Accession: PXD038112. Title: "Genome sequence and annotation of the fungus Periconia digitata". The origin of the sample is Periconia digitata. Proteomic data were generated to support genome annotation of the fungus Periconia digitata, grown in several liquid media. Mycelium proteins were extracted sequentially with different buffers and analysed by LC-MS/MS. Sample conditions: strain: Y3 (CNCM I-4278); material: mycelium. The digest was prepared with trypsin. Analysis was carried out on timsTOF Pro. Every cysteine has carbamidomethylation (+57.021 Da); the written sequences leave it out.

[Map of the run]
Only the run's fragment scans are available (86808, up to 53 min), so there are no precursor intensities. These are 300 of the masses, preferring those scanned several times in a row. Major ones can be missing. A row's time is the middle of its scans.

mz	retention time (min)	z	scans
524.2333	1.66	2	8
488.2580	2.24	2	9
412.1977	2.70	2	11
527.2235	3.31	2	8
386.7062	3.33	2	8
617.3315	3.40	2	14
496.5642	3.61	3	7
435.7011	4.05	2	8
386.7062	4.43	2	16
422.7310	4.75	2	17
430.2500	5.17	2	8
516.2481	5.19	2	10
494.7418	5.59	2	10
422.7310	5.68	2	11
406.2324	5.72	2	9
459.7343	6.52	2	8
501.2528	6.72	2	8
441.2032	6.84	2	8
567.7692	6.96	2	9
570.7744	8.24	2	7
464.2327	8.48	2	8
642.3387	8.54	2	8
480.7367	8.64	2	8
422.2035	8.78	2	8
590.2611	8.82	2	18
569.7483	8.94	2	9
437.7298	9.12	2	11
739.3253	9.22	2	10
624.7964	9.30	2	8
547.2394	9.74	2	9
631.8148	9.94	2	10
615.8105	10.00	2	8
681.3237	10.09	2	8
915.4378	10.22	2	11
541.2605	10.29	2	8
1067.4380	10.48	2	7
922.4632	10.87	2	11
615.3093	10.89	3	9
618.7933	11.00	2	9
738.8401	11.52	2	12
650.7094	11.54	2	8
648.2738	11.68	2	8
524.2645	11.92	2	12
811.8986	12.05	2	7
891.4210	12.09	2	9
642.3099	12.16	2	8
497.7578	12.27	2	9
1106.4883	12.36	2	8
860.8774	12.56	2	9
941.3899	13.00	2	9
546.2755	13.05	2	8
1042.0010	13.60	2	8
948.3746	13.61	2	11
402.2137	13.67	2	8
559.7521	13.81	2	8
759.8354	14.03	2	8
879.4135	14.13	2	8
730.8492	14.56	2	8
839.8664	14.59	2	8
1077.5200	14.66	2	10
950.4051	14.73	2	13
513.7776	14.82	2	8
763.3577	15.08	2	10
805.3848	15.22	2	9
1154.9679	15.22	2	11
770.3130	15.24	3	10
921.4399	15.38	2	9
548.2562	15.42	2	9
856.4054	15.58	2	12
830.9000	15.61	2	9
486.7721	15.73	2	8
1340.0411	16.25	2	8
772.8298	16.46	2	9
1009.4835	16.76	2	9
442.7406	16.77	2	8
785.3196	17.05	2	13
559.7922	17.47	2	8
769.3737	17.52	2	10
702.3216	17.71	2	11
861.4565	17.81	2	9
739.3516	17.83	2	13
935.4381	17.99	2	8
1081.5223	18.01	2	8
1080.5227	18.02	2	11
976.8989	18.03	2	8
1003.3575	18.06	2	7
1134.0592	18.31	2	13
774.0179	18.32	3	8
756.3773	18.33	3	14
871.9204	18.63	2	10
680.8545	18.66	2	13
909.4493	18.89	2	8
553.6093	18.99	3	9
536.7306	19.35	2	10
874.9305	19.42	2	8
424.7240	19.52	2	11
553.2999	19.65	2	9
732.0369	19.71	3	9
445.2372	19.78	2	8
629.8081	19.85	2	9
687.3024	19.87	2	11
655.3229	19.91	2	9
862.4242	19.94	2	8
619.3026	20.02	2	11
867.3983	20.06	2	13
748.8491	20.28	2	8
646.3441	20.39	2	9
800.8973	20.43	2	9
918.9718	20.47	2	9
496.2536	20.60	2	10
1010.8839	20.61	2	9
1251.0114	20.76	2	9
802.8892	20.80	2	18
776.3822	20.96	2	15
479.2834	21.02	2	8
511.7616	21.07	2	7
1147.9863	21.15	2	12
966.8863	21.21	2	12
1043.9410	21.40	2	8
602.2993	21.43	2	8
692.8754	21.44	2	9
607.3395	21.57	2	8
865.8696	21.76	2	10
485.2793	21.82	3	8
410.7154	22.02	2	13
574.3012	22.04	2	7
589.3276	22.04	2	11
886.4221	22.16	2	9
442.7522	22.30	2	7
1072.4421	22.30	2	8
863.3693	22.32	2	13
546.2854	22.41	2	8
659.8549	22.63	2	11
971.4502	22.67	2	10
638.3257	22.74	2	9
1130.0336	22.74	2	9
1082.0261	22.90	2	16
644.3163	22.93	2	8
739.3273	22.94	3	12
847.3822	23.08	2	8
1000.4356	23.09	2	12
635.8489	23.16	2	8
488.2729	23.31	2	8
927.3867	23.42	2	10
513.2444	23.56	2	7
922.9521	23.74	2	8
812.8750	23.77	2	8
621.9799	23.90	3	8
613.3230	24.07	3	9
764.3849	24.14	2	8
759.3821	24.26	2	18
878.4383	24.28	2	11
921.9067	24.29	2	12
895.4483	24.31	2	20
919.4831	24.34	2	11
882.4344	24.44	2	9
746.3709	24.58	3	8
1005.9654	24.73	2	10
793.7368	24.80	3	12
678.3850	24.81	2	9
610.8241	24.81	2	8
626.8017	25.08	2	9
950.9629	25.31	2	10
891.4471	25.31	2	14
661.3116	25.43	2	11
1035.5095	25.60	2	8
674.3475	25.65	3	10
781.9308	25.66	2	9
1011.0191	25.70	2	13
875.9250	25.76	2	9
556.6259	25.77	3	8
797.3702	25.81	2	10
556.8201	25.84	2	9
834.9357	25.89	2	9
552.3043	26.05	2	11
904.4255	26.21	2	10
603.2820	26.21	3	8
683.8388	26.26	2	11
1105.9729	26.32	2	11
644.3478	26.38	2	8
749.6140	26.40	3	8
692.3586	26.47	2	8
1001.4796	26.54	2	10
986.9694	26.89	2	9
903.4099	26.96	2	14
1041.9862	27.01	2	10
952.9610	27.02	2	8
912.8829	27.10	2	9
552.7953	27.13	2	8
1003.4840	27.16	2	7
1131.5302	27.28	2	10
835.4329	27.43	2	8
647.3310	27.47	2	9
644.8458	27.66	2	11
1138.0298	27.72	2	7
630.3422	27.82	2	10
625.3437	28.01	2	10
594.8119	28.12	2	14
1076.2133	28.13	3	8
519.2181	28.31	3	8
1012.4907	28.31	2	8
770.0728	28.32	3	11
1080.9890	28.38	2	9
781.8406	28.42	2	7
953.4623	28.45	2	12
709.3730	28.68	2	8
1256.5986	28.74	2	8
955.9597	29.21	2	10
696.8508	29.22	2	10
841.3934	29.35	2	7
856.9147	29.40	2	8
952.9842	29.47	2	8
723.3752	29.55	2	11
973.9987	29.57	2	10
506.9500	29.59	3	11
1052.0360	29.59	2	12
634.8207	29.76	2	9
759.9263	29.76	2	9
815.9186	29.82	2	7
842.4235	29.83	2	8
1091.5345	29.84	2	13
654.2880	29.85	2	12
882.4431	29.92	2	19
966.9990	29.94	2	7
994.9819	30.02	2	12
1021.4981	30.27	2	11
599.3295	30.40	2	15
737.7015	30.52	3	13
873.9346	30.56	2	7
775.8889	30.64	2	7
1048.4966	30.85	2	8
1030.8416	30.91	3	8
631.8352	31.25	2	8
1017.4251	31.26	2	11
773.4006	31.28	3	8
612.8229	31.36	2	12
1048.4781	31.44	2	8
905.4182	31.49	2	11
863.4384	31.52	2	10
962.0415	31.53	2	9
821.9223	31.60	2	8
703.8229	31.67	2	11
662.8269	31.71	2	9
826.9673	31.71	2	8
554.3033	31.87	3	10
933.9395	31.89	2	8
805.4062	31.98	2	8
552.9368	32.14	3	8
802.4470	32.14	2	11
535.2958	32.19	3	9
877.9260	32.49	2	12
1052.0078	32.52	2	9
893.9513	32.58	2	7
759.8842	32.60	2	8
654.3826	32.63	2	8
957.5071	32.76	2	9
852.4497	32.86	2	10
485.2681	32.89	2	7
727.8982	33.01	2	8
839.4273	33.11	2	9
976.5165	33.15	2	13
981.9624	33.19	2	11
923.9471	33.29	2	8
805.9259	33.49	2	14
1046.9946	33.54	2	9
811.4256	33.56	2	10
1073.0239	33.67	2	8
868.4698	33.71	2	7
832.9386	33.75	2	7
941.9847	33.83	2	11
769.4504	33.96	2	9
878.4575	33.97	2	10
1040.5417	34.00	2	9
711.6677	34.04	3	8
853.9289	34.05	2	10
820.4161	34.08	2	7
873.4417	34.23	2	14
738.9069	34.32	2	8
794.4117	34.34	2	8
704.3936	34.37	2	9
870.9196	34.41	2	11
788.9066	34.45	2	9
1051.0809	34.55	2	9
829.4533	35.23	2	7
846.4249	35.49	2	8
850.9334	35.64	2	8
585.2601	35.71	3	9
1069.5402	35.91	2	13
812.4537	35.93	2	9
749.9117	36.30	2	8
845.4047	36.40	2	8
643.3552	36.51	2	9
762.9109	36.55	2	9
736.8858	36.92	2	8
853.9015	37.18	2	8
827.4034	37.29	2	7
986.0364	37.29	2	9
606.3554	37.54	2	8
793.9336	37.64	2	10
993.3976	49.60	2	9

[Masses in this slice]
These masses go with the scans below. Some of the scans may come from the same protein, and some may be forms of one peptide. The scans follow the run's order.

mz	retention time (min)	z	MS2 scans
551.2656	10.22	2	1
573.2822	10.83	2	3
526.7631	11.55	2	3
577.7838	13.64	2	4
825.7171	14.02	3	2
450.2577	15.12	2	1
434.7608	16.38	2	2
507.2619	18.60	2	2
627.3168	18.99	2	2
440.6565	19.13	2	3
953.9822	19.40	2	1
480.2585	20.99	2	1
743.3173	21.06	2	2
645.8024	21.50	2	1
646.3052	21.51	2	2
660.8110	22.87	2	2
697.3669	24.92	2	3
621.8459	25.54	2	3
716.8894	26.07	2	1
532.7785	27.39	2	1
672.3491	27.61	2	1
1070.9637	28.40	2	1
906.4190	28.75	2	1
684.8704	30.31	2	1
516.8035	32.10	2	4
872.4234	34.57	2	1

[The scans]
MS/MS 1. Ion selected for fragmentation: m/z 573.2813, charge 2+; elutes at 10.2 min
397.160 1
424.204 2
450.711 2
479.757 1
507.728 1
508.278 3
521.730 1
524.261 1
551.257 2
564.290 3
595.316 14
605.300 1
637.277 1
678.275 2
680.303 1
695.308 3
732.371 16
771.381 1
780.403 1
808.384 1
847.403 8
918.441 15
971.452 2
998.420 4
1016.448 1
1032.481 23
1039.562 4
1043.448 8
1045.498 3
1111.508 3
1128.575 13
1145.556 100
Identified fragments:
508.278: y4
595.316: y5 +S
732.371: y6 +H
847.403: y7 +D
424.204: y7^2
918.441: y8 +A
1032.481: y9 +N
551.257: b5
695.308: b7 +SG
808.384: b8 +I
971.452: b9 +Y
450.711: y8-18^2
678.275: b7-17
564.290: p-18^2
1145.556: p
Shortlist: {"LNADHSGIYR": "99%"}
Source protein: Aminopeptidase (PDIGIT_LOCUS14916, A0A9W4USV9)

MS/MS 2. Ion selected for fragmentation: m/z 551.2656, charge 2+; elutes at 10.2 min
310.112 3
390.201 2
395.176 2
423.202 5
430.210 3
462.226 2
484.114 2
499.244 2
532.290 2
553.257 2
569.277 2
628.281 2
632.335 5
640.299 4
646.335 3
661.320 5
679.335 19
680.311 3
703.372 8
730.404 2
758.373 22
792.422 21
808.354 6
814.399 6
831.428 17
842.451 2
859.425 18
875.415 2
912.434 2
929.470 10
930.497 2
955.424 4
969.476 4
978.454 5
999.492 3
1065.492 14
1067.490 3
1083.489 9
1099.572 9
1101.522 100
Identified fragments:
679.335: y5
792.422: y6 +I
929.470: y7 +H
310.112: b3 +DGH
423.202: b4 +I
680.311: b6 +EQ
808.354: b7 +Q
955.424: b8 +F
661.320: y5-18
969.476: y8-17
1101.522: p
Shortlist: {"DGHIEQQFK": "99%"}
Source protein: Aminopeptidase (PDIGIT_LOCUS14916, A0A9W4USV9)

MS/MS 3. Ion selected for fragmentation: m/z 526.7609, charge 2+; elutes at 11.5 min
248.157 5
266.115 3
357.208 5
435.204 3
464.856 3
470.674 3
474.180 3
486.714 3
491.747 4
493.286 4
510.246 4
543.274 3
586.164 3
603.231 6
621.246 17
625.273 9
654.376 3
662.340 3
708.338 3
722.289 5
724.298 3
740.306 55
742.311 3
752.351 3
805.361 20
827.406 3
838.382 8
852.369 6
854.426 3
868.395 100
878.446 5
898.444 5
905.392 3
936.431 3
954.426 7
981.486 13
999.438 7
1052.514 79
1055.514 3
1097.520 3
Identified fragments:
248.157: y2 +TK
510.246: y4 +FD
625.273: y5 +D
740.306: y6 +D
868.395: y7 +K
981.486: y8 +L
543.274: b5
805.361: b7 +FD
722.289: y6-18
1052.514: p
357.208: LKD internal
Shortlist: {"ALKDDFDTK": "99%"}
Source protein: DEAD/DEAH box helicase (PDIGIT_LOCUS3106, A0A9W4U756)

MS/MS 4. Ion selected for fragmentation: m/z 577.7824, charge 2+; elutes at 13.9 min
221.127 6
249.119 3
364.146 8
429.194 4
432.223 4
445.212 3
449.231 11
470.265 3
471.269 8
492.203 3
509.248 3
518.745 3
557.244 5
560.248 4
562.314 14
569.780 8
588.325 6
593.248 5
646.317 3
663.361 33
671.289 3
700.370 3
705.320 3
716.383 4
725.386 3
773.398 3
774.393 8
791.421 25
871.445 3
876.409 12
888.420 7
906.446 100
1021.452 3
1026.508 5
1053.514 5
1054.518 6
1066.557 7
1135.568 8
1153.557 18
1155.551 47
Identified fragments:
449.231: y5
562.314: y6 +I
663.361: y7 +T
791.421: y8 +Q
906.446: y9 +D
1053.514: y10 +F
249.119: b2 +TF
364.146: b3 +D
492.203: b4 +Q
593.248: b5 +T
773.398: y8-18
774.393: y8-17
888.420: y9-18
445.212: y9-17^2
518.745: y10-17^2
221.127: a2
Shortlist: {"TFDQTISSGAK": "99%"}
Source protein: Aminopeptidase (PDIGIT_LOCUS14916, A0A9W4USV9)

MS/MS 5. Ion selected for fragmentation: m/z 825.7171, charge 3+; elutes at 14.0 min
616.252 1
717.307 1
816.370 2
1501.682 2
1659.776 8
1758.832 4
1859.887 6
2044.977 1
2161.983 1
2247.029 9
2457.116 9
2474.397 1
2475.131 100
Identified fragments:
1659.776: y16
1758.832: y17 +V
1859.887: y18 +T
2044.977: y20 +GQ
2247.029: y22 +SD
616.252: b6
717.307: b7 +T
816.370: b8 +V
2475.131: p
Shortlist: {"VESDGQTVSASPSLTHDESAQTTK": "60%"}
Source protein: Aminopeptidase (PDIGIT_LOCUS14916, A0A9W4USV9), if the peptide is right

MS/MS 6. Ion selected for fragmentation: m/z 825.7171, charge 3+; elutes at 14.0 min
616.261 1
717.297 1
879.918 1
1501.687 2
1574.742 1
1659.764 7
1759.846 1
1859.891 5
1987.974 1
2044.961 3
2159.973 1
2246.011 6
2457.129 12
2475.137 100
Identified fragments:
1501.687: y14
1659.764: y16 +SA
879.918: y17^2 +V
1859.891: y18 +T
1987.974: y19 +Q
2044.961: y20 +G
2159.973: y21 +D
616.261: b6
717.297: b7 +T
2475.137: p
Shortlist: {"VESDGQTVSASPSLTHDESAQTTK": "90%"}
Source protein: Aminopeptidase (PDIGIT_LOCUS14916, A0A9W4USV9)

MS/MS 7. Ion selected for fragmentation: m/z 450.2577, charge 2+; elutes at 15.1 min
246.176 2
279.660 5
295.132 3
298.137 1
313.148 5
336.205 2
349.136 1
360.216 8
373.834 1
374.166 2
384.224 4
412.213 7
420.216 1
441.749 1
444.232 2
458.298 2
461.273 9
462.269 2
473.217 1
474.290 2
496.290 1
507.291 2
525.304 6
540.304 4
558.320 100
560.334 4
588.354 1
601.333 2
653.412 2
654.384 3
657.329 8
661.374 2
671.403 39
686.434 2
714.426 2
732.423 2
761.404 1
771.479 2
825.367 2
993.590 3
Identified fragments:
246.176: y2 +VK
461.273: y4 +TN
558.320: y5 +P
279.660: y5^2
671.403: y6 +L
336.205: y6^2
540.304: b5
441.749: p-17^2
313.148: PTN internal
412.213: PTNV internal
Shortlist: {"EVLPTNVK": "98%"}
Source protein: Aminopeptidase (PDIGIT_LOCUS14916, A0A9W4USV9)

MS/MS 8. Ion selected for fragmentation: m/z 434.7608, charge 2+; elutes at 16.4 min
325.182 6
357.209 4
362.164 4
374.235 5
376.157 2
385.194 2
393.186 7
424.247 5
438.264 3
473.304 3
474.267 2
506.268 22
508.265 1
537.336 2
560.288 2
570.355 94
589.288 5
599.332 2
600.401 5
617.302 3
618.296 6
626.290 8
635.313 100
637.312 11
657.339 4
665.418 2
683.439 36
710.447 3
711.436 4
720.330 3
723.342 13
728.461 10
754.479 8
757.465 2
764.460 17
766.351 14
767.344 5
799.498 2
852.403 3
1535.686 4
Identified fragments:
374.235: y3 +QVK
473.304: y4 +V
570.355: y5 +P
683.439: y6 +L
754.479: y7 +A
357.209: y3-17
325.182: PVQ internal
438.264: LPVQ internal
Shortlist: {"NALPVQVK": "99%"}
Source protein: DEAD/DEAH box helicase (PDIGIT_LOCUS3106, A0A9W4U756)

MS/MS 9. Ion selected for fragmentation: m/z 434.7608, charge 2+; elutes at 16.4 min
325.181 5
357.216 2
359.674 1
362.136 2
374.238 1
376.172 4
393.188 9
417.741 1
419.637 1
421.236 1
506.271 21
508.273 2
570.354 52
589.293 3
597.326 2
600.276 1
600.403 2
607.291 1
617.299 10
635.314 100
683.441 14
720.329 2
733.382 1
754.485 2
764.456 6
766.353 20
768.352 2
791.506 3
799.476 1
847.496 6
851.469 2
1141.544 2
The same precursor as scan 8 and at about the same time. Shared peaks include that scan's y3, y5, y6 and y7.
Identified fragments:
374.238: y3 +QVK
570.354: y5 +PV
683.441: y6 +L
754.485: y7 +A
357.216: y3-17
Shortlist: {"NALPVQVK": "98%"}
Source protein: DEAD/DEAH box helicase (PDIGIT_LOCUS3106, A0A9W4U756)

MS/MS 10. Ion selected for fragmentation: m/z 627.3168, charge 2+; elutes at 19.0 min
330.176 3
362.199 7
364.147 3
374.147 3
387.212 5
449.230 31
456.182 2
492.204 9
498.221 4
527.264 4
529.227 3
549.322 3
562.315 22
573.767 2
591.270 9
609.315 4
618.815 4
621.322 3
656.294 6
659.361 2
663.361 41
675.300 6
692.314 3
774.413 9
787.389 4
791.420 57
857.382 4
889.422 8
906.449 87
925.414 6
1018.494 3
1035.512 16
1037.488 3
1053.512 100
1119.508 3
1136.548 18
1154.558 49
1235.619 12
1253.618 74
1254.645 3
Relative to scan 4, this peptide measures about 99.07 Da heavier. Shared peaks include scan 4's y5, y6, y7, y8, y9 and y10. Shifted by that mass: that scan's b4 to 591.270 (b5 here), b5 to 692.314 (b6 here).
Identified fragments:
362.199: y4
449.230: y5 +S
562.315: y6 +I
663.361: y7 +T
791.420: y8 +Q
906.449: y9 +D
1053.512: y10 +F
527.264: y10^2
1154.558: y11 +T
591.270: b5
692.314: b6 +T
387.212: y8-18^2
889.422: y9-17
1035.512: y10-18
1136.548: y11-18
330.176: b3-18
675.300: b6-17
787.389: b7-18
618.815: p-17^2
1253.618: p
364.147: TFD internal
492.204: TFDQ internal
Shortlist: {"VTFDQTISSGAK": "99%"}
Source protein: Aminopeptidase (PDIGIT_LOCUS14916, A0A9W4USV9)

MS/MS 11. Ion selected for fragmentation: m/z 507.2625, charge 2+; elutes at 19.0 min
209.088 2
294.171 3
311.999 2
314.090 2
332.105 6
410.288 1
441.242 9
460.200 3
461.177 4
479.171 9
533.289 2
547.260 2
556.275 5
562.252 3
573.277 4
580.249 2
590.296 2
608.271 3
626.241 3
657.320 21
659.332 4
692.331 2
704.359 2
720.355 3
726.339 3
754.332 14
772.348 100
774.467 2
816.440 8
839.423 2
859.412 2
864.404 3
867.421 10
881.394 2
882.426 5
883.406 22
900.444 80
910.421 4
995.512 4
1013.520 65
Identified fragments:
441.242: y3 +FFK
556.275: y4 +D
657.320: y5 +T
772.348: y6 +D
900.444: y7 +K
720.355: b6
867.421: b7 +F
754.332: y6-18
882.426: y7-18
883.406: y7-17
839.423: a7
1013.520: p
332.105: DTD internal
460.200: KDTD internal
Shortlist: {"LKDTDFFK": "99%"}
Source protein: Aminopeptidase (PDIGIT_LOCUS14916, A0A9W4USV9)

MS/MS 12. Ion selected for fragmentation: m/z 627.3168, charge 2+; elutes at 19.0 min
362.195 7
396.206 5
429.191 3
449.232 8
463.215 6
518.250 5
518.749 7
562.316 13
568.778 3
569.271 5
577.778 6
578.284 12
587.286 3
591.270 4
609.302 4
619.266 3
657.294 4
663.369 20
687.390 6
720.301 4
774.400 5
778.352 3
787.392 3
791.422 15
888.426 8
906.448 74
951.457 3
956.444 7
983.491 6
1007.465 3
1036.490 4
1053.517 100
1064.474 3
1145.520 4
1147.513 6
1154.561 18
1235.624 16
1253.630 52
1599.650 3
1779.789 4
The same precursor as scan 10 and at about the same time. The peaks in common include scan 10's b5, y5, y6, y7, y8, y9, y10 and y11.
Identified fragments:
449.232: y5
562.316: y6 +I
663.369: y7 +T
791.422: y8 +Q
906.448: y9 +D
1053.517: y10 +F
1154.561: y11 +T
577.778: y11^2
463.215: b4
591.270: b5 +Q
1036.490: b10
774.400: y8-17
888.426: y9-18
518.250: y10-18^2
518.749: y10-17^2
568.778: y11-18^2
569.271: y11-17^2
787.392: b7-18
1253.630: p
Shortlist: {"VTFDQTISSGAK": "99%"}
Source protein: Aminopeptidase (PDIGIT_LOCUS14916, A0A9W4USV9)

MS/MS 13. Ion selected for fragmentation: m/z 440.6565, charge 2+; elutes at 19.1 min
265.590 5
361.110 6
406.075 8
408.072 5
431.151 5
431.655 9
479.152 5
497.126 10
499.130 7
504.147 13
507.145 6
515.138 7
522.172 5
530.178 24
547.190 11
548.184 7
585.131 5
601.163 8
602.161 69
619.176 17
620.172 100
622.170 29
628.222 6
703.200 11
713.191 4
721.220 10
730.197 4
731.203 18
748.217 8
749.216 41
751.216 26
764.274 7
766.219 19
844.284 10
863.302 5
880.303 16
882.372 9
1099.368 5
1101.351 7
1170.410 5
Identified fragments: -
Shortlist: none found

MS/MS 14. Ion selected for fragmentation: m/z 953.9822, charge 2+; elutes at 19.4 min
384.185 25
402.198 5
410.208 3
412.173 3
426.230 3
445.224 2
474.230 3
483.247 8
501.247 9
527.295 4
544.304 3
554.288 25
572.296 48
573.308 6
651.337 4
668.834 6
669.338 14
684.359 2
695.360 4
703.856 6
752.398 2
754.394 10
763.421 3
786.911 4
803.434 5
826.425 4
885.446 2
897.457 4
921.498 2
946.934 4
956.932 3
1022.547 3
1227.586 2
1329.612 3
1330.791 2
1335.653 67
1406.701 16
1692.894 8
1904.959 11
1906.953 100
Identified fragments:
763.421: y7
921.498: y9 +AS
1022.547: y10 +T
1335.653: y13 +PSE
1406.701: y14 +A
703.856: y14^2
402.198: b4
572.296: b6 +VA
885.446: b9 +PSE
544.304: y5-17
695.360: y14-17^2
384.185: b4-18
483.247: b5-18
554.288: b6-18
651.337: b7-18
1227.586: b13-18
1329.612: b14-17
1906.953: p
Shortlist: {"SQSVVAPSETASTTTTIAR": "90%"}
Source protein: Nonsense-mediated mRNA decay factor (PDIGIT_LOCUS9651, A0A9W4UHC2)

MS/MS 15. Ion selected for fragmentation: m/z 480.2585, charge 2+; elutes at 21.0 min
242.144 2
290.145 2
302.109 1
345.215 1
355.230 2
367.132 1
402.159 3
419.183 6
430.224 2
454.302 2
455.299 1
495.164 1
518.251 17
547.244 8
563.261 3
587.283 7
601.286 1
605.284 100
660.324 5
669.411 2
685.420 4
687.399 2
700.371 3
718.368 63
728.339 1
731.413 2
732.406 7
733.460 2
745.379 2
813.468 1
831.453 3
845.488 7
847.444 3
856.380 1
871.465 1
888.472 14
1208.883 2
Identified fragments:
290.145: y2 +DR
419.183: y3 +E
518.251: y4 +V
605.284: y5 +S
718.368: y6 +L
831.453: y7 +L
888.472: y8 +G
242.144: b3 +AGL
355.230: b4 +L
402.159: y3-17
587.283: y5-18
700.371: y6-18
Shortlist: {"AGLLSVEDR": "99%"}
Source protein: Aminopeptidase (PDIGIT_LOCUS14916, A0A9W4USV9)

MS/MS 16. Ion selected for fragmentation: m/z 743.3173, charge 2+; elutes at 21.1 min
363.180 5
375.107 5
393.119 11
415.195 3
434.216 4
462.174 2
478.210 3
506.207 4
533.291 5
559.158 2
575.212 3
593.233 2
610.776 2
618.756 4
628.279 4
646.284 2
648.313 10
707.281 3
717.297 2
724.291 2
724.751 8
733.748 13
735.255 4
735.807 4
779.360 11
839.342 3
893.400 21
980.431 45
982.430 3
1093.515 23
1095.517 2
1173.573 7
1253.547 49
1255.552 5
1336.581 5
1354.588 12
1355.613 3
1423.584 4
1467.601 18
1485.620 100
Identified fragments:
363.180: y3 +SEK
434.216: y4 +A
533.291: y5 +V
648.313: y6 +D
779.360: y7 +M
893.400: y8 +N
980.431: y9 +S
1093.515: y10 +L
1253.547: y11 +C
1354.588: y12 +T
393.119: b3 +MTC
506.207: b4 +L
593.233: b5 +S
707.281: b6 +N
618.756: y11-17^2
1336.581: y12-18
375.107: b3-18
478.210: a4
1485.620: p
Shortlist: {"MTCLSNMDVASEK": "99%"}
Source protein: Aminopeptidase (PDIGIT_LOCUS14916, A0A9W4USV9)

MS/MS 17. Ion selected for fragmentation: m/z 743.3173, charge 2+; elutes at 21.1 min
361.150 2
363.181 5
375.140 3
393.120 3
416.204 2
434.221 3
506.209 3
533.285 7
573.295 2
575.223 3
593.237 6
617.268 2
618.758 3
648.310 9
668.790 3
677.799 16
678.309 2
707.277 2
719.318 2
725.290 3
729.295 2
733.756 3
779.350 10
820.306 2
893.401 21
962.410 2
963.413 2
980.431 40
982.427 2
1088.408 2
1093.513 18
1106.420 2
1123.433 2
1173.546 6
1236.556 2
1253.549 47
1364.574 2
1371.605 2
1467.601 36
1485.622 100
The same precursor as scan 16 and at about the same time. The peaks in common include scan 16's y4, y5, y6, y7, y8, y9, y10 and y11.
Identified fragments:
363.181: y3 +SEK
434.221: y4 +A
533.285: y5 +V
648.310: y6 +D
779.350: y7 +M
893.401: y8 +N
980.431: y9 +S
1093.513: y10 +L
1253.549: y11 +C
677.799: y12^2 +T
393.120: b3 +MTC
506.209: b4 +L
593.237: b5 +S
707.277: b6 +N
1123.433: b10
416.204: y4-18
962.410: y9-18
963.413: y9-17
618.758: y11-17^2
668.790: y12-18^2
575.223: b5-18
820.306: b7-18
1106.420: b10-17
1485.622: p
361.150: CLS internal
Shortlist: {"MTCLSNMDVASEK": "99%"}
Source protein: Aminopeptidase (PDIGIT_LOCUS14916, A0A9W4USV9)

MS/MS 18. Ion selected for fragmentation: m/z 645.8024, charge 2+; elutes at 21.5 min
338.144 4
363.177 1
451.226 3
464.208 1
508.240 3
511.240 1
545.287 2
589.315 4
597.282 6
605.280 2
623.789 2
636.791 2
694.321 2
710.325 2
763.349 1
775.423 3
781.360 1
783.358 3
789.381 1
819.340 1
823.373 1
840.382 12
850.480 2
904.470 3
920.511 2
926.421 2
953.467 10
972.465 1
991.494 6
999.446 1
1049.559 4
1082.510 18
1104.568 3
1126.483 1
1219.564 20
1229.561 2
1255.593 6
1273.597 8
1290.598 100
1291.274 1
Identified fragments:
597.282: y5
783.358: y6 +W
840.382: y7 +G
953.467: y8 +L
1082.510: y9 +E
1219.564: y10 +H
338.144: b3 +AHE
451.226: b4 +L
508.240: b5 +G
694.321: b6 +W
781.360: b7 +S
763.349: b7-18
1126.483: b10-18
636.791: p-18^2
1290.598: p
Shortlist: {"AHELGWSFSEK": "99%"}
Source protein: Aminopeptidase (PDIGIT_LOCUS14916, A0A9W4USV9)

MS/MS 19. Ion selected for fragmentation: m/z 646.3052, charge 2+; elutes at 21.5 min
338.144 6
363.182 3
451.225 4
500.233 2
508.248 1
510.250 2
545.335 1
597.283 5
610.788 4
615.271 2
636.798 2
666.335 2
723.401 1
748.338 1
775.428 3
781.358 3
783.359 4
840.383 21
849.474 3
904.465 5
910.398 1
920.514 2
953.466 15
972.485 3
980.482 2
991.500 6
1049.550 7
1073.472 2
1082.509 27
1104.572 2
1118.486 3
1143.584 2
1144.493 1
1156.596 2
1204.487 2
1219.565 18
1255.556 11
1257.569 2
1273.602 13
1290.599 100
Identified fragments:
363.182: y3 +SEK
510.250: y4 +F
597.283: y5 +S
783.359: y6 +W
840.383: y7 +G
953.466: y8 +L
1082.509: y9 +E
1219.565: y10 +H
338.144: b3 +AHE
451.225: b4 +L
508.248: b5 +G
781.358: b7 +WS
1144.493: b10 +FSE
636.798: p-18^2
1290.599: p
Shortlist: {"AHELGWSFSEK picked at isotope +1": "99%"}
Source protein: Aminopeptidase (PDIGIT_LOCUS14916, A0A9W4USV9)

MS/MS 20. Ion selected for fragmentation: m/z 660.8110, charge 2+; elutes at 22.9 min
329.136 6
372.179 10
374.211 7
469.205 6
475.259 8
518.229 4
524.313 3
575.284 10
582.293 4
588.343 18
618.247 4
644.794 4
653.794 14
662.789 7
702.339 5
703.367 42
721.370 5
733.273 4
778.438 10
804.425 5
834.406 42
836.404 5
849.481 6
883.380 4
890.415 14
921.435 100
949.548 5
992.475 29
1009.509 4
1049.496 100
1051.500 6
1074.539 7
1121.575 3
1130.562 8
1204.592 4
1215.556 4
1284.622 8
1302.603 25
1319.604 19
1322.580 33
Identified fragments:
374.211: y3 +QAR
475.259: y4 +T
588.343: y5 +I
703.367: y6 +D
834.406: y7 +M
921.435: y8 +S
992.475: y9 +A
1049.496: y10 +G
618.247: b7
733.273: b8 +D
1130.562: y11-18
469.205: b6-18
Shortlist: {"DGVGASMDITQAR": "99%"}
Source protein: Aminopeptidase (PDIGIT_LOCUS14916, A0A9W4USV9)

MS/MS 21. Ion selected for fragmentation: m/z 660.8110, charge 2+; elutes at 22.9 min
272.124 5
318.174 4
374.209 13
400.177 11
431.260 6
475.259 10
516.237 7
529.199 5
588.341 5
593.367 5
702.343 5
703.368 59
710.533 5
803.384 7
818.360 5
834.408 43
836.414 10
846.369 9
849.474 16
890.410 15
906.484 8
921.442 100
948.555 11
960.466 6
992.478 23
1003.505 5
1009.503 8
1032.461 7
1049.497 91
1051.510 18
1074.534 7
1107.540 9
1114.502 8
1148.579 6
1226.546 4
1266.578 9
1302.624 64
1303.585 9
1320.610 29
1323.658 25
Same precursor as scan 20 and at about the same time. The peaks in common include scan 20's y3, y4, y5, y6, y7, y8, y9 and y10.
Identified fragments:
374.209: y3 +QAR
475.259: y4 +T
588.341: y5 +I
703.368: y6 +D
834.408: y7 +M
921.442: y8 +S
992.478: y9 +A
1049.497: y10 +G
1148.579: y11 +V
272.124: b3 +DGV
400.177: b5 +GA
846.369: b9
1032.461: y10-17
818.360: a9
1320.610: p
Shortlist: {"DGVGASMDITQAR": "99%"}
Source protein: Aminopeptidase (PDIGIT_LOCUS14916, A0A9W4USV9)

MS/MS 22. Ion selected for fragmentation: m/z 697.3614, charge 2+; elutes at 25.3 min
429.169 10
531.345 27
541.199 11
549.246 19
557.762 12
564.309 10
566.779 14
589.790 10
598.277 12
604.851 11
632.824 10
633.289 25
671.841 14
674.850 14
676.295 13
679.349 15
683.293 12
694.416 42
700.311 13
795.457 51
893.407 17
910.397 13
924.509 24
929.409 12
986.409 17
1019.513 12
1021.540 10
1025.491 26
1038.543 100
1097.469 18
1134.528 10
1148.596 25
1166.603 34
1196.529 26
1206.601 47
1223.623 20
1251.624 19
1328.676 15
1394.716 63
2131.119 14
Identified fragments:
531.345: y5
694.416: y6 +Y
795.457: y7 +T
924.509: y8 +E
1038.543: y9 +N
1166.603: y10 +Q
1223.623: y11 +G
1134.528: b11
1021.540: y9-17
1148.596: y10-18
1206.601: y11-17
683.293: b7-17
429.169: GQNE internal
Shortlist: {"GIGQNETYGTLLK": "99%"}
Source protein: DEAD/DEAH box helicase (PDIGIT_LOCUS3106, A0A9W4U756)

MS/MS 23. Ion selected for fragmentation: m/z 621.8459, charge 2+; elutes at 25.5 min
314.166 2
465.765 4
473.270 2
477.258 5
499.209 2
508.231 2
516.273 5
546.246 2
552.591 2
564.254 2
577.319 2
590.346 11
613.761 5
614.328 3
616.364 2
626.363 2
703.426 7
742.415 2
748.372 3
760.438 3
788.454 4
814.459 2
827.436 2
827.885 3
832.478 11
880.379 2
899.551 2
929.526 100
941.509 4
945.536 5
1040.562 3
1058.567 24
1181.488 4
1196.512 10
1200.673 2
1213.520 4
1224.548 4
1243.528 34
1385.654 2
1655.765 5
Identified fragments:
477.258: y5
590.346: y6 +I
703.426: y7 +I
832.478: y8 +E
929.526: y9 +P
1058.567: y10 +E
314.166: b3 +ALE
814.459: y8-18
1040.562: y10-18
577.319: y11-18^2
Shortlist: {"ALEPEIITTGAK": "99%"}
Source protein: DEAD/DEAH box helicase (PDIGIT_LOCUS3106, A0A9W4U756)

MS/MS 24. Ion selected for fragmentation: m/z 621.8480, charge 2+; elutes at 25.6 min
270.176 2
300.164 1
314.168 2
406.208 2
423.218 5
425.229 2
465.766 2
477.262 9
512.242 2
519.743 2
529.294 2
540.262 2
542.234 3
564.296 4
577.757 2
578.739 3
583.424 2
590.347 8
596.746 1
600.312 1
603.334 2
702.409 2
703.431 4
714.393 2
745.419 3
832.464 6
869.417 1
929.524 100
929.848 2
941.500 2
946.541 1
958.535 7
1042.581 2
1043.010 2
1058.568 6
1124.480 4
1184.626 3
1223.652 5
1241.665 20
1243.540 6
The same precursor as scan 23 and at about the same time. The peaks in common include scan 23's b3, y5, y6, y7, y8, y9 and y10.
Identified fragments:
477.262: y5
590.347: y6 +I
703.431: y7 +I
832.464: y8 +E
929.524: y9 +P
1058.568: y10 +E
314.168: b3 +ALE
540.262: b5 +PE
Shortlist: {"ALEPEIITTGAK": "99%"}
Source protein: DEAD/DEAH box helicase (PDIGIT_LOCUS3106, A0A9W4U756)

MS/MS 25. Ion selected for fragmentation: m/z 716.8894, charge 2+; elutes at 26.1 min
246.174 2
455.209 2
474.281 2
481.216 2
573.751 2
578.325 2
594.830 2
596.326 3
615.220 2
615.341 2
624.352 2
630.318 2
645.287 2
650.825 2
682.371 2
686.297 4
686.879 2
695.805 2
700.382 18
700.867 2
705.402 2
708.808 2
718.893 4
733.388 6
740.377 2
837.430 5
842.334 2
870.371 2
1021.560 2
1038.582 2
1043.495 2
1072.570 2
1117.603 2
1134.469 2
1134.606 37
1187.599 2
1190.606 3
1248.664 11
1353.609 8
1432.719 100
Identified fragments:
474.281: y4
700.382: y6 +PE
837.430: y7 +H
1134.606: y10 +PSI
624.352: y11^2 +L
596.326: b6
733.388: b7 +H
1072.570: b10 +PEI
1187.599: b11 +D
682.371: y6-18
615.341: y11-18^2
578.325: b6-18
705.402: a7
455.209: PEID internal
Shortlist: {"ANLPSIHPEIDVK": "99%"}
Source protein: DEAD/DEAH box helicase (PDIGIT_LOCUS3106, A0A9W4U756)

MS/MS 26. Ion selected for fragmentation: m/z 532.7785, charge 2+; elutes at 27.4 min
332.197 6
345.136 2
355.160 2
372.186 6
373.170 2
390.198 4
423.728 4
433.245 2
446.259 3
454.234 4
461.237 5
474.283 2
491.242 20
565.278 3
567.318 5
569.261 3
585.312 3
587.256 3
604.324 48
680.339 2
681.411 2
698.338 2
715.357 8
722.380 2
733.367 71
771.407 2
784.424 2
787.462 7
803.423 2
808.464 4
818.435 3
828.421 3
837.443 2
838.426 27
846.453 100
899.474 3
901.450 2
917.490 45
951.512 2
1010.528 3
Identified fragments:
390.198: y3 +QDK
491.242: y4 +T
604.324: y5 +L
733.367: y6 +E
846.453: y7 +L
423.728: y7^2
917.490: y8 +A
332.197: b3 +FAL
461.237: b4 +E
803.423: b7 +LTQ
372.186: y3-18
373.170: y3-17
715.357: y6-18
899.474: y8-18
433.245: a4
345.136: TQD internal
Shortlist: {"FALELTQDK": "99%"}
Source protein: Aminopeptidase (PDIGIT_LOCUS14916, A0A9W4USV9)

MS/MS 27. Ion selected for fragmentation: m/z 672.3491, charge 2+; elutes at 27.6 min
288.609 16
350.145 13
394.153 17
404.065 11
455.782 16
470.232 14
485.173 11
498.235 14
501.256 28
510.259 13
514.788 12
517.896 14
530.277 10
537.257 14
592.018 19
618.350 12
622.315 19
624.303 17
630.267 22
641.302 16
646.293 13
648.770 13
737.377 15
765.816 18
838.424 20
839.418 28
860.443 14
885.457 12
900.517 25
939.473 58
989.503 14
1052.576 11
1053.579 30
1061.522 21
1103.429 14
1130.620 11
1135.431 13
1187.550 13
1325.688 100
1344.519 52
Identified fragments:
510.259: y4
624.303: y5 +N
737.377: y6 +L
838.424: y7 +T
939.473: y8 +T
1052.576: y9 +L
Shortlist: {"QYLTTLNSEFK": "90%"}
Source protein: DEAD/DEAH box helicase (PDIGIT_LOCUS3106, A0A9W4U756)

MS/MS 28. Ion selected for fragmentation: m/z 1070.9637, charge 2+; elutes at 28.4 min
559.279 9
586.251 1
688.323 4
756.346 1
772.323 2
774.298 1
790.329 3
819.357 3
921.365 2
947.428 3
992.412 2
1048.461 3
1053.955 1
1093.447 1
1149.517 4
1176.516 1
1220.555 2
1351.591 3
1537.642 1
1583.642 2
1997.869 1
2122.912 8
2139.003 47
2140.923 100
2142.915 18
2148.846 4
Identified fragments:
559.279: y5
688.323: y6 +E
819.357: y7 +M
947.428: y8 +Q
1048.461: y9 +T
1149.517: y10 +T
1220.555: y11 +A
1351.591: y12 +M
1537.642: y13 +W
790.329: b8
921.365: b9 +M
992.412: b10 +A
1093.447: b11 +T
586.251: b7-18
772.323: b8-18
1176.516: b12-18
2140.923: p
Shortlist: {"AADGSTTWMATTQMEPTDAR": "90%"}
Source protein: Aminopeptidase (PDIGIT_LOCUS14916, A0A9W4USV9)

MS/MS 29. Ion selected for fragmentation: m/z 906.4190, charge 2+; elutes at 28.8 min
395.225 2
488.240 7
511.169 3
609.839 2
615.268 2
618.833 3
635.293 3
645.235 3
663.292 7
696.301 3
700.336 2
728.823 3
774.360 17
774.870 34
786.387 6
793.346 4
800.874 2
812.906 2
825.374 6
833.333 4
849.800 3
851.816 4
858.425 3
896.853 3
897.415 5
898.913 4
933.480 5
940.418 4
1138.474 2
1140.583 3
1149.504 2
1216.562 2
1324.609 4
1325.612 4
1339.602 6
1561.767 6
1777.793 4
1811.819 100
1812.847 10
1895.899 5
Identified fragments:
488.240: y4
933.480: y8
774.360: y14^2
663.292: b6
1324.609: b12
635.293: a6
897.415: p-18^2
1811.819: p
1325.612: b12+i
Shortlist: {"YTPSDVSEFQGLPESR": "90%"}
Source protein: DEAD/DEAH box helicase (PDIGIT_LOCUS3106, A0A9W4U756)

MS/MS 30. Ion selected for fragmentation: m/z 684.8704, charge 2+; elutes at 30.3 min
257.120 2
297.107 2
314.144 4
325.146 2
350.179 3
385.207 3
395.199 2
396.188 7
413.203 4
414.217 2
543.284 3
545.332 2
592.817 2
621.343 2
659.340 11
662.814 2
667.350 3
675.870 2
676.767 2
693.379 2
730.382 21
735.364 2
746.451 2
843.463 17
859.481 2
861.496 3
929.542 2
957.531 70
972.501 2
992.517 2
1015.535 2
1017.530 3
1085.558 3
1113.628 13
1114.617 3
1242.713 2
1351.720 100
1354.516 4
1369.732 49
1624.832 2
Identified fragments:
659.340: y6
730.382: y7 +A
843.463: y8 +I
1085.558: y10 +NQ
543.284: y10^2
592.817: y11^2 +V
693.379: b7-17
675.870: p-18^2
Shortlist: {"ALVNQIAAEVQGR": "90%"}
Source protein: DEAD/DEAH box helicase (PDIGIT_LOCUS3106, A0A9W4U756)

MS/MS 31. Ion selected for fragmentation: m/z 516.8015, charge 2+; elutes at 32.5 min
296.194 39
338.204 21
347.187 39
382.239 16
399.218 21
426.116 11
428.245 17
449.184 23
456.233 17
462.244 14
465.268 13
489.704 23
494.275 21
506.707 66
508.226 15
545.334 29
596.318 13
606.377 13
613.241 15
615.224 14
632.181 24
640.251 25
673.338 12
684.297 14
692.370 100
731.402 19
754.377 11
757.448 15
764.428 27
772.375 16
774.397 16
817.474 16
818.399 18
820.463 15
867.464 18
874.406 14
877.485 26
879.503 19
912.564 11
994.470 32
Identified fragments: -
Shortlist: unknown

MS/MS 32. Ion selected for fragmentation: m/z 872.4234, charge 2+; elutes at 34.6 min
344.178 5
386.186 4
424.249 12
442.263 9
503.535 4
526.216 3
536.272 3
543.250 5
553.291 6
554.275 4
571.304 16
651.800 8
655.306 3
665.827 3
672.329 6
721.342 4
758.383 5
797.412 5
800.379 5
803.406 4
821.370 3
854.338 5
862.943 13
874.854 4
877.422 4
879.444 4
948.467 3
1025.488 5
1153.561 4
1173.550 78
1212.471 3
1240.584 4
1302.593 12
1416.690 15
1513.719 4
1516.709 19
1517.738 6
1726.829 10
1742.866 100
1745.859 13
Identified fragments:
672.329: y5
1173.550: y9
1302.593: y10 +E
651.800: y10^2
1516.709: y12 +TL
442.263: b4
571.304: b5 +E
655.306: y5-17
424.249: b4-18
553.291: b5-18
554.275: b5-17
344.178: TLE internal
Shortlist: {"NLTLEPEFQNFTYK": "90%"}
Source protein: Aminopeptidase (PDIGIT_LOCUS14916, A0A9W4USV9)

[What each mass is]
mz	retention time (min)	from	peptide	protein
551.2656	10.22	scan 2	DGHIEQQFK	Aminopeptidase (A0A9W4USV9)
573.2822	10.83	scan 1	LNADHSGIYR	Aminopeptidase (A0A9W4USV9)
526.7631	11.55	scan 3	ALKDDFDTK	DEAD/DEAH box helicase (A0A9W4U756)
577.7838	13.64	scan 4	TFDQTISSGAK	Aminopeptidase (A0A9W4USV9)
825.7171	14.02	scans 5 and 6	VESDGQTVSASPSLTHDESAQTTK	Aminopeptidase (A0A9W4USV9)
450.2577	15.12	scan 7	EVLPTNVK	Aminopeptidase (A0A9W4USV9)
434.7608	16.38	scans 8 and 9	NALPVQVK	DEAD/DEAH box helicase (A0A9W4U756)
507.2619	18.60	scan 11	LKDTDFFK	Aminopeptidase (A0A9W4USV9)
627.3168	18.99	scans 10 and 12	VTFDQTISSGAK	Aminopeptidase (A0A9W4USV9)
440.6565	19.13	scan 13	unassigned	-
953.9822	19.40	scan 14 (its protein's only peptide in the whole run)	SQSVVAPSETASTTTTIAR	Nonsense-mediated mRNA decay factor (A0A9W4UHC2) (rests on one peptide)
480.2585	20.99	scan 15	AGLLSVEDR	Aminopeptidase (A0A9W4USV9)
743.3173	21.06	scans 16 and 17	MTCLSNMDVASEK	Aminopeptidase (A0A9W4USV9)
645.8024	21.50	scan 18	AHELGWSFSEK	Aminopeptidase (A0A9W4USV9)
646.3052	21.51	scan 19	AHELGWSFSEK picked at isotope +1	Aminopeptidase (A0A9W4USV9)
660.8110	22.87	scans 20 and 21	DGVGASMDITQAR	Aminopeptidase (A0A9W4USV9)
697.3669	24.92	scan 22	GIGQNETYGTLLK	DEAD/DEAH box helicase (A0A9W4U756)
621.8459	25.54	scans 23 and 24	ALEPEIITTGAK	DEAD/DEAH box helicase (A0A9W4U756)
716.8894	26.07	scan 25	ANLPSIHPEIDVK	DEAD/DEAH box helicase (A0A9W4U756)
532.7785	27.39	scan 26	FALELTQDK	Aminopeptidase (A0A9W4USV9)
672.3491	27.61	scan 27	QYLTTLNSEFK	DEAD/DEAH box helicase (A0A9W4U756)
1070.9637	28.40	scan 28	AADGSTTWMATTQMEPTDAR	Aminopeptidase (A0A9W4USV9)
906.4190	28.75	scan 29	YTPSDVSEFQGLPESR	DEAD/DEAH box helicase (A0A9W4U756)
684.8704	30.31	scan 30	ALVNQIAAEVQGR	DEAD/DEAH box helicase (A0A9W4U756)
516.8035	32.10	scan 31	unassigned	-
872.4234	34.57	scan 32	NLTLEPEFQNFTYK	Aminopeptidase (A0A9W4USV9)

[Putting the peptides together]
- Scans 1, 2, 4, 6, 7, 10, 11, 12, 15, 16, 17, 18, 19, 20, 21, 26, 28 and 32: 14 peptides of Aminopeptidase (PDIGIT_LOCUS14916, A0A9W4USV9). These scans cover residues 114-134, 139-152, 182-217, 242-261, 286-298, 643-660, 677-685 and 750-778 of its 988 residues. Scan 5 may belong here too.
- Scans 3, 8, 9, 22, 23, 24, 25, 27, 29 and 30: 8 peptides of DEAD/DEAH box helicase (PDIGIT_LOCUS3106, A0A9W4U756). These scans cover residues 125-137, 382-394, 524-535, 615-625, 813-825, 956-971, 1737-1744 and 1801-1809 of its 1815 residues.